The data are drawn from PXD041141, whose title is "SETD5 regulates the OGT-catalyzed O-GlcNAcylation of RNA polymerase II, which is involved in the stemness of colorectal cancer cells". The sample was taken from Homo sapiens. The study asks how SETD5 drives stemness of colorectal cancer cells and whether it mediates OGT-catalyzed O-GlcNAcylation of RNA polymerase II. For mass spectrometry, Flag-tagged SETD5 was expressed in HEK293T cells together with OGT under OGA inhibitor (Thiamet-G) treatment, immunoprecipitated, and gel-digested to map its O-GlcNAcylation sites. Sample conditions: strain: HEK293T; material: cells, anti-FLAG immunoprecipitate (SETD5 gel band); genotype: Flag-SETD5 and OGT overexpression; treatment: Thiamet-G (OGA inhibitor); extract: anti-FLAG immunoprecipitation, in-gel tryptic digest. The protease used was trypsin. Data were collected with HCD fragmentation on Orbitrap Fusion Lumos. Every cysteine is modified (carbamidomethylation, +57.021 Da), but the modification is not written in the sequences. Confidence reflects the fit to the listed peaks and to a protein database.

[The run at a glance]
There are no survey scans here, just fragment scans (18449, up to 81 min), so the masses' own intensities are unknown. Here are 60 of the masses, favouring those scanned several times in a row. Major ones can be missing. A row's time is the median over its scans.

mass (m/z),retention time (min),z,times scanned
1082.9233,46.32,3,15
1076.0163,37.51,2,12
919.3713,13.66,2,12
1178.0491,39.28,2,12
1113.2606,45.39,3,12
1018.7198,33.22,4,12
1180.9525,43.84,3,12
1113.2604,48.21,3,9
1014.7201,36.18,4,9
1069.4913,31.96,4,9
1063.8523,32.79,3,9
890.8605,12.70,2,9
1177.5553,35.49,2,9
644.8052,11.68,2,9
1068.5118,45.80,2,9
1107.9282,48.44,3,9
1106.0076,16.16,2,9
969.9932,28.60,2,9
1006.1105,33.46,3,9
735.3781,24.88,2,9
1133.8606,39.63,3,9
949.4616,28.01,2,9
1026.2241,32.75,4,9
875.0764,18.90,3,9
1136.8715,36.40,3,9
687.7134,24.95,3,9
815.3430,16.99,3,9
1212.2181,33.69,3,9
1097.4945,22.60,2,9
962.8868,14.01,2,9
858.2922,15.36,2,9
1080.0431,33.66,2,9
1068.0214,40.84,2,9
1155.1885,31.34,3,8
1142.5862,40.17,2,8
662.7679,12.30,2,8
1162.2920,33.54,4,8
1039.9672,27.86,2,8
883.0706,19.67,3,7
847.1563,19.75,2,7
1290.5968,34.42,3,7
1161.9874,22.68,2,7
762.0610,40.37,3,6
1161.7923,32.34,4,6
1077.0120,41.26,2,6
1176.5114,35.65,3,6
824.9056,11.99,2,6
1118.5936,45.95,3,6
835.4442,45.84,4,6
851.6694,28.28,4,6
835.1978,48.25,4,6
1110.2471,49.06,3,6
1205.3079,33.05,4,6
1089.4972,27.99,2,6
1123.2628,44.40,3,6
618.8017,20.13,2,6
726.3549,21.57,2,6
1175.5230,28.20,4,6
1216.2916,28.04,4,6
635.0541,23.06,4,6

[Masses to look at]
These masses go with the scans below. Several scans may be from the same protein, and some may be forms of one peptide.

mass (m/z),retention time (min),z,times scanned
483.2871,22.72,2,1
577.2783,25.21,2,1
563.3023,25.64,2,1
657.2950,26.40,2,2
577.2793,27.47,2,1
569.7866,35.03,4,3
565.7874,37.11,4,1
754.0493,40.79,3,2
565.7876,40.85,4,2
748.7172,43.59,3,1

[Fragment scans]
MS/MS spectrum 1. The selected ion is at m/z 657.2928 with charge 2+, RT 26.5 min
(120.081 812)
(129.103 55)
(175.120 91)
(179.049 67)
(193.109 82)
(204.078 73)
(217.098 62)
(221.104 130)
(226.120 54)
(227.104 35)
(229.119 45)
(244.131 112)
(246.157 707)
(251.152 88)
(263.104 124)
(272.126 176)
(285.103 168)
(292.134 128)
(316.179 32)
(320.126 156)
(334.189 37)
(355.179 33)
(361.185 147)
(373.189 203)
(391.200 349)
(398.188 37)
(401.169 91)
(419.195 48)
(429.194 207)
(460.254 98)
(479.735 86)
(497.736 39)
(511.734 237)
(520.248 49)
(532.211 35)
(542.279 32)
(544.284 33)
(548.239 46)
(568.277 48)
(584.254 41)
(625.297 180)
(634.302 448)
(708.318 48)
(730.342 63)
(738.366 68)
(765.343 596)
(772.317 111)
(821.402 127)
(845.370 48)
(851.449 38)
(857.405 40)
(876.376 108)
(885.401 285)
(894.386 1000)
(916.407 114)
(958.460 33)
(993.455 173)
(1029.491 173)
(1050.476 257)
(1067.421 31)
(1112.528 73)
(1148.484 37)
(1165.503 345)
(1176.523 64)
Likeliest peptide: HM(ox)IADGMIHLC
Chance of being right: 0.98
Protein: Histone-lysine N-methyltransferase SETD5 (SETD5, Q9C0A6)
Peak labels: y1 = 179.049; b2-CH4SO = 221.104; b2 = 285.103; y2 = 292.134; b3-CH4SO = 334.189; b3 = 398.188; y3 = 429.194; b9(2+) = 511.734; y4 = 542.279; b10(2+) = 568.277; b5 = 584.254; precursor-CH4SO(2+) = 625.297; b7-CH4SO = 708.318; y6 = 730.342; b7 = 772.317; b8-CH4SO = 821.402; y7 = 845.370; a8 = 857.405; b8 = 885.401; y8 = 916.407; b9-CH4SO = 958.460; y9 = 1029.491; y10-CH4SO = 1112.528; y10 = 1176.523

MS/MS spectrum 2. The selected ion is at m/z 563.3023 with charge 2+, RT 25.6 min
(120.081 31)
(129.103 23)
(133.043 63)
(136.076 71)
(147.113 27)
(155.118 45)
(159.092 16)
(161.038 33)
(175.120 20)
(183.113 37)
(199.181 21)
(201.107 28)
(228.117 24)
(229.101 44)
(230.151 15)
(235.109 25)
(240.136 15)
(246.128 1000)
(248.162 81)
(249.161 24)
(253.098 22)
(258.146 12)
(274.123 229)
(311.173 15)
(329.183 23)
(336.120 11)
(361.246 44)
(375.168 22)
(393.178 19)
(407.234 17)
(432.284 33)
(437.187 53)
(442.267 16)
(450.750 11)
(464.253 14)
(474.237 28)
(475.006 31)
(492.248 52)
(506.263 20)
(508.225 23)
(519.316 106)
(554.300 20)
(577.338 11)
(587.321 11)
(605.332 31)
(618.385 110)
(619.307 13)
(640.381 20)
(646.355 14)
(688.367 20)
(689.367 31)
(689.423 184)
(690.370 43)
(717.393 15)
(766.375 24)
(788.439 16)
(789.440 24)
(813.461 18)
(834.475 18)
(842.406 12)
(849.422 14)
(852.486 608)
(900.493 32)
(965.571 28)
Likeliest peptide: CIYAVSAITK
Chance of being right: 0.99
Protein: Histone-lysine N-methyltransferase SETD5 (SETD5, Q9C0A6)
Peak labels: y1-H2O = 129.103; a1 = 133.043; imm Y = 136.076; y1 = 147.113; y2-H2O = 230.151; internal YA = 235.109; internal AVS-H2O = 240.136; a2 = 246.128; y2 = 248.162; internal AVS = 258.146; b2 = 274.123; internal AVSA = 329.183; y3 = 361.246; y4 = 432.284; b3 = 437.187; b4 = 508.225; y5 = 519.316; precursor-H2O(2+) = 554.300; y6 = 618.385; y7 = 689.423; y8-H2O = 834.475; y8 = 852.486; y9 = 965.571

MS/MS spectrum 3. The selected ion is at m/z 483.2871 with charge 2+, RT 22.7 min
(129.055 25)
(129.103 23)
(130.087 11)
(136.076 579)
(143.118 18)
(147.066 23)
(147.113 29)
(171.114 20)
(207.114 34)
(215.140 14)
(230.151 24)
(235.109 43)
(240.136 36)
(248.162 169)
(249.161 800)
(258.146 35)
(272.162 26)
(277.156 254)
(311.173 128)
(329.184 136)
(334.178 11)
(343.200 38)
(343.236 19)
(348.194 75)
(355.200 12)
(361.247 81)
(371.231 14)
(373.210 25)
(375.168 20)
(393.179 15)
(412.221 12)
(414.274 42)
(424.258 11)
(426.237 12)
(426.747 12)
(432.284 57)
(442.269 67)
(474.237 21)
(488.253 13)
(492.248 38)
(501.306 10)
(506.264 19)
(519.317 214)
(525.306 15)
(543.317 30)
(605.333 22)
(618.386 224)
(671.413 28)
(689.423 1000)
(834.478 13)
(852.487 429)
Relative to scan 2, the neutral mass is about 160.03 Da lighter. The peaks in common include scan 2's y1, y2, y3, y4, y5, y6, y7 and y8. Shifted by that mass: that scan's b3 to 277.156 (b2 here), b4 to 348.194 (b3 here).
Likeliest peptide: IYAVSAITK
Chance of being right: 0.99
Protein: Histone-lysine N-methyltransferase SETD5 (SETD5, Q9C0A6)
Peak labels: y1-H2O = 129.103; y1-NH3 = 130.087; imm Y = 136.076; internal AV-CO = 143.118; y1 = 147.113; internal AV = 171.114; internal YA-CO = 207.114; internal IT = 215.140; y2-H2O = 230.151; internal YA = 235.109; internal AVS-H2O = 240.136; y2 = 248.162; a2 = 249.161; internal AVS = 258.146; internal SAI = 272.162; b2 = 277.156; internal AVSA = 329.184; internal YAV = 334.178; y3-H2O = 343.236; b3 = 348.194; y3 = 361.247; internal VSAI = 371.231; internal SAIT = 373.210; y4-H2O = 414.274; y8(2+) = 426.747; y4 = 432.284; y5-H2O = 501.306; y5 = 519.317; b6 = 605.333; y6 = 618.386; y7-H2O = 671.413; y7 = 689.423; y8-H2O = 834.478; y8 = 852.487

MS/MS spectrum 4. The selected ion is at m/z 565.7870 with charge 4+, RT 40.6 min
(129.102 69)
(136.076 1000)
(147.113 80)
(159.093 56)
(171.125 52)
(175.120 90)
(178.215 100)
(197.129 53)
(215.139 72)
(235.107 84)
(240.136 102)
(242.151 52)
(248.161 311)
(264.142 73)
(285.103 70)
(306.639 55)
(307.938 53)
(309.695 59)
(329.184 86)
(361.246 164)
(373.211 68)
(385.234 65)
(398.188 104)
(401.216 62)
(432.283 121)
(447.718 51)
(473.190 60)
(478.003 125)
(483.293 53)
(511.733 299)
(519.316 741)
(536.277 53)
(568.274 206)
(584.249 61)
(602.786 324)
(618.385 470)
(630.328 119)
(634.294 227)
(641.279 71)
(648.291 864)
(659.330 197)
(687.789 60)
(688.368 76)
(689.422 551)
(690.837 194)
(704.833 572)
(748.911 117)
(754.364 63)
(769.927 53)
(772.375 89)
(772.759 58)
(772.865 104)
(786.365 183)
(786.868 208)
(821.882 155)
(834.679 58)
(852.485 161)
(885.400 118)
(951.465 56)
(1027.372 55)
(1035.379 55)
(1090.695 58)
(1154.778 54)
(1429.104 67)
Compared with scan 1, the neutral mass is about 946.55 Da heavier. Recurring here: scan 1's b2, b3, b5, b8, b9(2+) and b10(2+).
Likeliest peptide: HM(ox)IADGMIHLCIYAVSAITK
Chance of being right: 0.99
Protein: Histone-lysine N-methyltransferase SETD5 (SETD5, Q9C0A6)
Peak labels: y1-H2O = 129.102; imm Y = 136.076; y1 = 147.113; internal IT-H2O = 197.129; internal IT = 215.139; internal YA = 235.107; y2 = 248.161; b2 = 285.103; y6(2+) = 309.695; internal AVSA = 329.184; y3 = 361.246; internal SAIT = 373.211; b3 = 398.188; y4 = 432.283; y9(2+) = 483.293; b9(2+) = 511.733; y5 = 519.316; b10(2+) = 568.274; b5 = 584.249; y6 = 618.385; b6 = 641.279; b11(2+) = 648.291; y7 = 689.422; b12(2+) = 704.833; b13(2+) = 786.365; b13(2+) 13C = 786.868; b14(2+) = 821.882; y8 = 852.485; b8 = 885.400

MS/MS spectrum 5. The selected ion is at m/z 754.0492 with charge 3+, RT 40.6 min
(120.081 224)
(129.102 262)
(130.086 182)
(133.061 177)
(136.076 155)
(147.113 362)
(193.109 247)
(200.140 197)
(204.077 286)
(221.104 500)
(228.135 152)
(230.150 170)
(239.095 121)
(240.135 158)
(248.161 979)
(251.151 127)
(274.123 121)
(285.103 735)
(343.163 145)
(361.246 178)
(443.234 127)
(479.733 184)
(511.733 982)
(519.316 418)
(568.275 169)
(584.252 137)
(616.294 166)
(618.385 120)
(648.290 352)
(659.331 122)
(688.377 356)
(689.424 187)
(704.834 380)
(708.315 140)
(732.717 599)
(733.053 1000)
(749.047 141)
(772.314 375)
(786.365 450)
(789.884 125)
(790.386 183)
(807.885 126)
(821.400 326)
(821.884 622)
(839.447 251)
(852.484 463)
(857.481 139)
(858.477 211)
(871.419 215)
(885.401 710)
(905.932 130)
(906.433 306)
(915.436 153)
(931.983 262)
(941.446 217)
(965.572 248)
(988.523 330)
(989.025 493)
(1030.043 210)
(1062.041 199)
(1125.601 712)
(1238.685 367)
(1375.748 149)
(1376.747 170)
The same neutral mass as scan 4, at another charge and at about the same time. Recurring here: that scan's b14(2+), y1, y2, y3, y5, y6, y7 and y8.
Likeliest peptide: HM(ox)IADGMIHLCIYAVSAITK
Chance of being right: 0.99
Protein: Histone-lysine N-methyltransferase SETD5 (SETD5, Q9C0A6)
Peak labels: y1-H2O = 129.102; y1-NH3 = 130.086; imm Y = 136.076; y1 = 147.113; b2-CH4SO = 221.104; y2-H2O = 230.150; y2 = 248.161; internal IH = 251.151; internal LC = 274.123; b2 = 285.103; y3 = 361.246; b9(2+) = 511.733; y5 = 519.316; b10(2+) = 568.275; b5 = 584.252; y6 = 618.385; b11(2+) = 648.290; y12(2+) = 688.377; y7 = 689.424; b12(2+) = 704.834; b7-CH4SO = 708.315; precursor-CH4SO(3+) = 732.717; precursor-CH4SO(3+) 13C = 733.053; b7 = 772.314; b13(2+) = 786.365; b8-CH4SO = 821.400; b14(2+) = 821.884; y8 = 852.484; b15(2+) = 871.419; b8 = 885.401; b16-H2O(2+) = 905.932; y17(2+) = 931.983; b17-H2O(2+) = 941.446; y9 = 965.572; y18(2+) = 988.523; y18(2+) 13C = 989.025; y19-CH4SO(2+) = 1030.043; y19(2+) = 1062.041; y10 = 1125.601; y11 = 1238.685; y12 = 1375.748; y12 13C = 1376.747

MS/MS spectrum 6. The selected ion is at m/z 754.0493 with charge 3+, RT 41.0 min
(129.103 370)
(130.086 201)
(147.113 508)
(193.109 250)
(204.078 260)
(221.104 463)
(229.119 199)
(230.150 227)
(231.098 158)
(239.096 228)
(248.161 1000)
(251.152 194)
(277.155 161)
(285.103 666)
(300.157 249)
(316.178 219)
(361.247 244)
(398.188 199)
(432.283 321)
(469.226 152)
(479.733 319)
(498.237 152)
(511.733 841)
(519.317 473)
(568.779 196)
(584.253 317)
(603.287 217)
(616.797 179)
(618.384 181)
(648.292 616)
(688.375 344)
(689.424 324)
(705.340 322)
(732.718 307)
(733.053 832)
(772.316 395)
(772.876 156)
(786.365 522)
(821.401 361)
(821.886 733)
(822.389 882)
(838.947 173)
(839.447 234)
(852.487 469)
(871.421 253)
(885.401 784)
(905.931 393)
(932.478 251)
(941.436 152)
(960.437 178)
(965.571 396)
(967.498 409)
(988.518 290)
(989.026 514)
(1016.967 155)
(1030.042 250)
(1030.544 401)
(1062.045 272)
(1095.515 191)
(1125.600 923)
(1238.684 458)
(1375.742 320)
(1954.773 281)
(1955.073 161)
The same precursor as scan 5 and at about the same time. The peaks in common include scan 5's y8, y9, y10, y11, y12, y12(2+), y18(2+) and y19(2+).
Likeliest peptide: HM(ox)IADGMIHLCIYAVSAITK
Chance of being right: 0.99
Protein: Histone-lysine N-methyltransferase SETD5 (SETD5, Q9C0A6)
Peak labels: y1-H2O = 129.103; y1-NH3 = 130.086; y1 = 147.113; b2-CH4SO = 221.104; y2-H2O = 230.150; y2 = 248.161; internal IH = 251.152; internal IY = 277.155; b2 = 285.103; internal IAD = 300.157; y3 = 361.247; b3 = 398.188; y4 = 432.283; b4 = 469.226; b9(2+) = 511.733; y5 = 519.317; b5 = 584.253; y6 = 618.384; b11(2+) = 648.292; y12(2+) = 688.375; y7 = 689.424; precursor-CH4SO(3+) = 732.718; b7 = 772.316; b13(2+) = 786.365; b8-CH4SO = 821.401; b14(2+) = 821.886; b14(2+) 13C = 822.389; y15(2+) = 838.947; y15(2+) 13C = 839.447; y8 = 852.487; b15(2+) = 871.421; b8 = 885.401; b16-H2O(2+) = 905.931; y9 = 965.571; y18(2+) = 988.518; y18(2+) 13C = 989.026; y19-CH4SO(2+) = 1030.042; y19-CH4SO(2+) 13C = 1030.544; y19(2+) = 1062.045; y10 = 1125.600; y11 = 1238.684; y12 = 1375.742

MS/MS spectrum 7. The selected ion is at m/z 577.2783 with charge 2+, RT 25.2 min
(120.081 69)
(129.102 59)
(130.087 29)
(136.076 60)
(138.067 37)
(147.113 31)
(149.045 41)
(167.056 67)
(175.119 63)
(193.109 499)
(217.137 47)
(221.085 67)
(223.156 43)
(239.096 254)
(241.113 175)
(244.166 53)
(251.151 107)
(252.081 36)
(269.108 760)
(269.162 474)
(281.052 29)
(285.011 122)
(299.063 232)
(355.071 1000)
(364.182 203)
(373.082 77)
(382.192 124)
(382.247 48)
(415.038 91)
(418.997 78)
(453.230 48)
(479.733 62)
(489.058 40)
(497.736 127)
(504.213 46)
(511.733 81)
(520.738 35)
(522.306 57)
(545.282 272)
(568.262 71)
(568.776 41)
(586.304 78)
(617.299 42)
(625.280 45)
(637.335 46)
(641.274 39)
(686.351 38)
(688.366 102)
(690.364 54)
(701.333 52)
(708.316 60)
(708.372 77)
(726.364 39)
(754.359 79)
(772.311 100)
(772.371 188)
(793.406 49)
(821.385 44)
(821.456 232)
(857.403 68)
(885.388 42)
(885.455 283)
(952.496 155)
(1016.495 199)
Against scan 1, the neutral mass is about 160.03 Da lighter. Recurring here: scan 1's b7 and b9(2+). Shifted by that mass: that scan's y3 to 269.162 (y2 here), y4 to 382.247 (y3 here), y10 to 1016.495 (y9 here).
Likeliest peptide: HMIADGM(ox)IHL
Chance of being right: 0.99
Protein: Histone-lysine N-methyltransferase SETD5 (SETD5, Q9C0A6)
Peak labels: a2 = 241.113; y2-H2O = 251.151; b2 = 269.108; y2 = 269.162; b3-H2O = 364.182; b3 = 382.192; y3 = 382.247; b4 = 453.230; b9(2+) = 511.733; y5-CH4SO = 522.306; precursor-CH4SO(2+) = 545.282; b5 = 568.262; y5 = 586.304; b6 = 625.280; y6-CH4SO = 637.335; y6 = 701.333; b7-CH4SO = 708.316; y7-CH4SO = 708.372; y7-H2O = 754.359; b7 = 772.311; y7 = 772.371; y8-CH4SO = 821.456; y8 = 885.455; y9-CH4SO = 952.496; y9 = 1016.495

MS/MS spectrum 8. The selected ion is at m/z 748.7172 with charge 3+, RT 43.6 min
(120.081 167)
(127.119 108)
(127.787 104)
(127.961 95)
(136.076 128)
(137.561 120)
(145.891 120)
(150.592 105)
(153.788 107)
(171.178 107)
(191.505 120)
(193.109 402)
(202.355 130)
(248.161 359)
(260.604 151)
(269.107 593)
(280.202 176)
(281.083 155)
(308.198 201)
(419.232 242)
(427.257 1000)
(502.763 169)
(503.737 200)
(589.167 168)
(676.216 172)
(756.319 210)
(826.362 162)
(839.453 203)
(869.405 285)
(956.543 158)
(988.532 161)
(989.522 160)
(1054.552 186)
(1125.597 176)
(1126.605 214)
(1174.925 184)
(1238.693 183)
Compared with scan 4, this peptide measures about 15.99 Da lighter. Shared peaks include that scan's y2. Moved by the same mass, divided by the ion's charge: that scan's b2 to 269.107, b8 to 869.405, b9(2+) to 503.737.
Likeliest peptide: HMIADGMIHLCIYAVSAITK
Chance of being right: 0.90
Protein: Histone-lysine N-methyltransferase SETD5 (SETD5, Q9C0A6)
Peak labels: imm Y = 136.076; y2 = 248.161; b2 = 269.107; b9(2+) = 503.737; b7 = 756.319; b8 = 869.405; y18(2+) = 988.532; y10 = 1125.597; y10 13C = 1126.605; y11 = 1238.693

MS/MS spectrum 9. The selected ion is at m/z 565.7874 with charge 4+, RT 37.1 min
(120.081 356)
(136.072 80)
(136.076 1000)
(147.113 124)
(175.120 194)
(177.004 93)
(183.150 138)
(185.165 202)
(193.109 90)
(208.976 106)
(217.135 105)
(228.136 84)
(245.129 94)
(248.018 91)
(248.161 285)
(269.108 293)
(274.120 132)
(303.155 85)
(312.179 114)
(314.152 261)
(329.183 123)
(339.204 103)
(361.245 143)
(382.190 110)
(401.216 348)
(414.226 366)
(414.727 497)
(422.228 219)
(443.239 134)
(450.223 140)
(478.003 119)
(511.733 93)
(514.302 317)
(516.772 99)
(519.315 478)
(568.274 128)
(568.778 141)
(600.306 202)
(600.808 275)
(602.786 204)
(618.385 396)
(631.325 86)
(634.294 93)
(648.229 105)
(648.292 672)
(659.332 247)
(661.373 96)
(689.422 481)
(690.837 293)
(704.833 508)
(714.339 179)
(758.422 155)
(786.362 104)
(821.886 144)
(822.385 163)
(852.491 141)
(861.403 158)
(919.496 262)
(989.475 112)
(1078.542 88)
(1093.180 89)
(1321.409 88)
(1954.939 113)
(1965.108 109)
The same precursor as scan 4, but 3 min earlier. A modification may sit on another residue here, which would move the fragments between the two sites. Recurring here: that scan's b14(2+), y1, y2, y3, y5, y6, y7 and y8.
Likeliest peptide: HMIADGM(ox)IHLCIYAVSAITK
Chance of being right: 0.99
Protein: Histone-lysine N-methyltransferase SETD5 (SETD5, Q9C0A6)
Peak labels: imm Y = 136.076; y1 = 147.113; y2 = 248.161; b2 = 269.108; internal AVSA = 329.183; y3 = 361.245; b3 = 382.190; b9(2+) = 511.733; y5 = 519.315; b10(2+) = 568.274; b10(2+) 13C = 568.778; y6 = 618.385; b11(2+) = 648.292; y7 = 689.422; b12(2+) = 704.833; b13(2+) = 786.362; b14(2+) = 821.886; b14(2+) 13C = 822.385; y8 = 852.491

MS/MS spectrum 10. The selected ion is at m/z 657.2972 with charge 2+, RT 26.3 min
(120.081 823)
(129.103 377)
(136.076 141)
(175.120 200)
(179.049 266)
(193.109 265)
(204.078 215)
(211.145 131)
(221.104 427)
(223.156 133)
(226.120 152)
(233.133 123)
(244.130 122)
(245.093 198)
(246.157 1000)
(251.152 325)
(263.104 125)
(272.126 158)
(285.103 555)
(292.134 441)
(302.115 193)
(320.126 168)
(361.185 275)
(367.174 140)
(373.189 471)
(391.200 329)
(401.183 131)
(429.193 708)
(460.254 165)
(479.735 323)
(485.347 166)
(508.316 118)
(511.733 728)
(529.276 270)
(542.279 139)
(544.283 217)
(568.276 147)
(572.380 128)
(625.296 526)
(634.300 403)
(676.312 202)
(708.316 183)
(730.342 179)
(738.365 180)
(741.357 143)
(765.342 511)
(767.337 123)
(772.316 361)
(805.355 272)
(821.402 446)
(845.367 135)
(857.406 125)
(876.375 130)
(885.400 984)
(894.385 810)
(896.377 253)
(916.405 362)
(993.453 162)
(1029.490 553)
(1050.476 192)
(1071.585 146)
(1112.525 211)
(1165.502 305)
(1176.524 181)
The same precursor as scan 1 and at about the same time. The peaks in common include that scan's y2, y3, y4, y6, y7, y8, y9 and y10.
Likeliest peptide: HM(ox)IADGMIHLC
Chance of being right: 0.99
Protein: Histone-lysine N-methyltransferase SETD5 (SETD5, Q9C0A6)
Peak labels: y1 = 179.049; b2-CH4SO = 221.104; b2 = 285.103; y2 = 292.134; y3 = 429.193; b9(2+) = 511.733; y4 = 542.279; b10(2+) = 568.276; precursor-CH4SO(2+) = 625.296; b7-CH4SO = 708.316; y6 = 730.342; b7 = 772.316; b8-CH4SO = 821.402; y7 = 845.367; a8 = 857.406; b8 = 885.400; y8 = 916.405; y9 = 1029.490; y10-CH4SO = 1112.525; y10 = 1176.524

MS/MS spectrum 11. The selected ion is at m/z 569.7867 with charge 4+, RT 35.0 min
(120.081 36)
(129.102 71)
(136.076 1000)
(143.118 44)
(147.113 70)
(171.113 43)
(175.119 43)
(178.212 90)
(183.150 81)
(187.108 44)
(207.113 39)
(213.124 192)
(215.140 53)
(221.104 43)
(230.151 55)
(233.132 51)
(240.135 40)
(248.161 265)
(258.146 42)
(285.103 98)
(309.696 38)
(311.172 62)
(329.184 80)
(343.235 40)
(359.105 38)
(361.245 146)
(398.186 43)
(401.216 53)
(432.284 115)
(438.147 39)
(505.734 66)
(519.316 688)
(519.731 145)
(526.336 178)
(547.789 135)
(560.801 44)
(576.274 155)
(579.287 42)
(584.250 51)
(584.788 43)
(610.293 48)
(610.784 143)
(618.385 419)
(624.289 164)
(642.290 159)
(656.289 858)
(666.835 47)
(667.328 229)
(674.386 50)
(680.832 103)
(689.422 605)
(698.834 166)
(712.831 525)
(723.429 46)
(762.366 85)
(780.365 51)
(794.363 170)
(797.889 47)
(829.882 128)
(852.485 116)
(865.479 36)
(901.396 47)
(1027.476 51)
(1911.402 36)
Relative to scan 6, this peptide measures about 15.99 Da heavier. Recurring here: scan 6's y1, y2, y3, y4, y5, y6, y7 and y8. Moved by the same mass, divided by the ion's charge: that scan's b8 to 901.396, b9(2+) to 519.731, b11(2+) to 656.289, b13(2+) to 794.363, b14(2+) to 829.882.
Likeliest peptide: HM(ox)IADGM(ox)IHLCIYAVSAITK
Chance of being right: 0.99
Protein: Histone-lysine N-methyltransferase SETD5 (SETD5, Q9C0A6)
Peak labels: y1-H2O = 129.102; imm Y = 136.076; internal AV-CO = 143.118; y1 = 147.113; internal AV = 171.113; internal VS = 187.108; internal IT = 215.140; b2-CH4SO = 221.104; y2-H2O = 230.151; internal AVS-H2O = 240.135; y2 = 248.161; internal AVS = 258.146; b2 = 285.103; y6(2+) = 309.696; internal AVSA = 329.184; y3-H2O = 343.235; y3 = 361.245; b3 = 398.186; y4 = 432.284; y5 = 519.316; b9(2+) = 519.731; b10(2+) = 576.274; b5 = 584.250; y6 = 618.385; b11(2+) = 656.289; y7 = 689.422; b12(2+) = 712.831; b13(2+) = 794.363; b14(2+) = 829.882; y8 = 852.485; b8 = 901.396

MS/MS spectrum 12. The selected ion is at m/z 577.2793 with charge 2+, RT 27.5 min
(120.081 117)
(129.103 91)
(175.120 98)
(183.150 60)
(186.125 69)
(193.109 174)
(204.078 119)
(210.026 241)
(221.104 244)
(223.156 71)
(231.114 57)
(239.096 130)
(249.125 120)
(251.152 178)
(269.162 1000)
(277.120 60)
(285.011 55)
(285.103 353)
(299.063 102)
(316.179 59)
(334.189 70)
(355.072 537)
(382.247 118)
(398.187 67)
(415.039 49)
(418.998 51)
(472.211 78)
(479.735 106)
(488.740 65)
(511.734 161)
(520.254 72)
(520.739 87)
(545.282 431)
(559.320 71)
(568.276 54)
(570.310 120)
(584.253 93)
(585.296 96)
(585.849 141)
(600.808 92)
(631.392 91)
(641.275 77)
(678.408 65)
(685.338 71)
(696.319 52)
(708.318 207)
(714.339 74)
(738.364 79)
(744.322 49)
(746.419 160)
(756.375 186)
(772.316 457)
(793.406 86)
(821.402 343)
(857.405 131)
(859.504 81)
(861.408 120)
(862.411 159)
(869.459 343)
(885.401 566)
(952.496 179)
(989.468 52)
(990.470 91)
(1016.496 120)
The same precursor as scan 7, but 2 min later. A modification may sit on another residue here, which would move the fragments between the two sites. The peaks in common include scan 7's b7, b9(2+), y2, y3 and y9.
Likeliest peptide: HM(ox)IADGMIHL
Chance of being right: 0.98
Protein: Histone-lysine N-methyltransferase SETD5 (SETD5, Q9C0A6)
Peak labels: b2-CH4SO = 221.104; y2-H2O = 251.152; y2 = 269.162; b2 = 285.103; b3-CH4SO = 334.189; y3 = 382.247; b3 = 398.187; b9(2+) = 511.734; b5-CH4SO = 520.254; precursor-CH4SO(2+) = 545.282; precursor-H2O(2+) = 568.276; y5 = 570.310; b5 = 584.253; b6 = 641.275; y6 = 685.338; b7-CH4SO = 708.318; y7-H2O = 738.364; a7 = 744.322; y7 = 756.375; b7 = 772.316; b8-CH4SO = 821.402; a8 = 857.405; y8 = 869.459; b8 = 885.401; y9-CH4SO = 952.496; y9 = 1016.496

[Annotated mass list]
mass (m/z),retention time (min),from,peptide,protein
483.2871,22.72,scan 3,IYAVSAITK,SETD5
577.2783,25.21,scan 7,HMIADGM(ox)IHL,SETD5
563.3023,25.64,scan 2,CIYAVSAITK,SETD5
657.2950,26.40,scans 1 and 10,HM(ox)IADGMIHLC,SETD5
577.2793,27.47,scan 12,HM(ox)IADGMIHL,SETD5
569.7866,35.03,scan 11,HM(ox)IADGM(ox)IHLCIYAVSAITK,SETD5
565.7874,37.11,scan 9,HMIADGM(ox)IHLCIYAVSAITK,SETD5
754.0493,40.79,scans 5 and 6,HM(ox)IADGMIHLCIYAVSAITK,SETD5
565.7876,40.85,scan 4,HM(ox)IADGMIHLCIYAVSAITK,SETD5
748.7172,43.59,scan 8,HMIADGMIHLCIYAVSAITK,SETD5

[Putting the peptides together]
- Scans 1, 2, 3, 4, 5, 6, 7, 8, 9, 10, 11 and 12: 5 peptides of Histone-lysine N-methyltransferase SETD5 (SETD5, Q9C0A6). These scans cover residues 362-381 of its 1442 residues.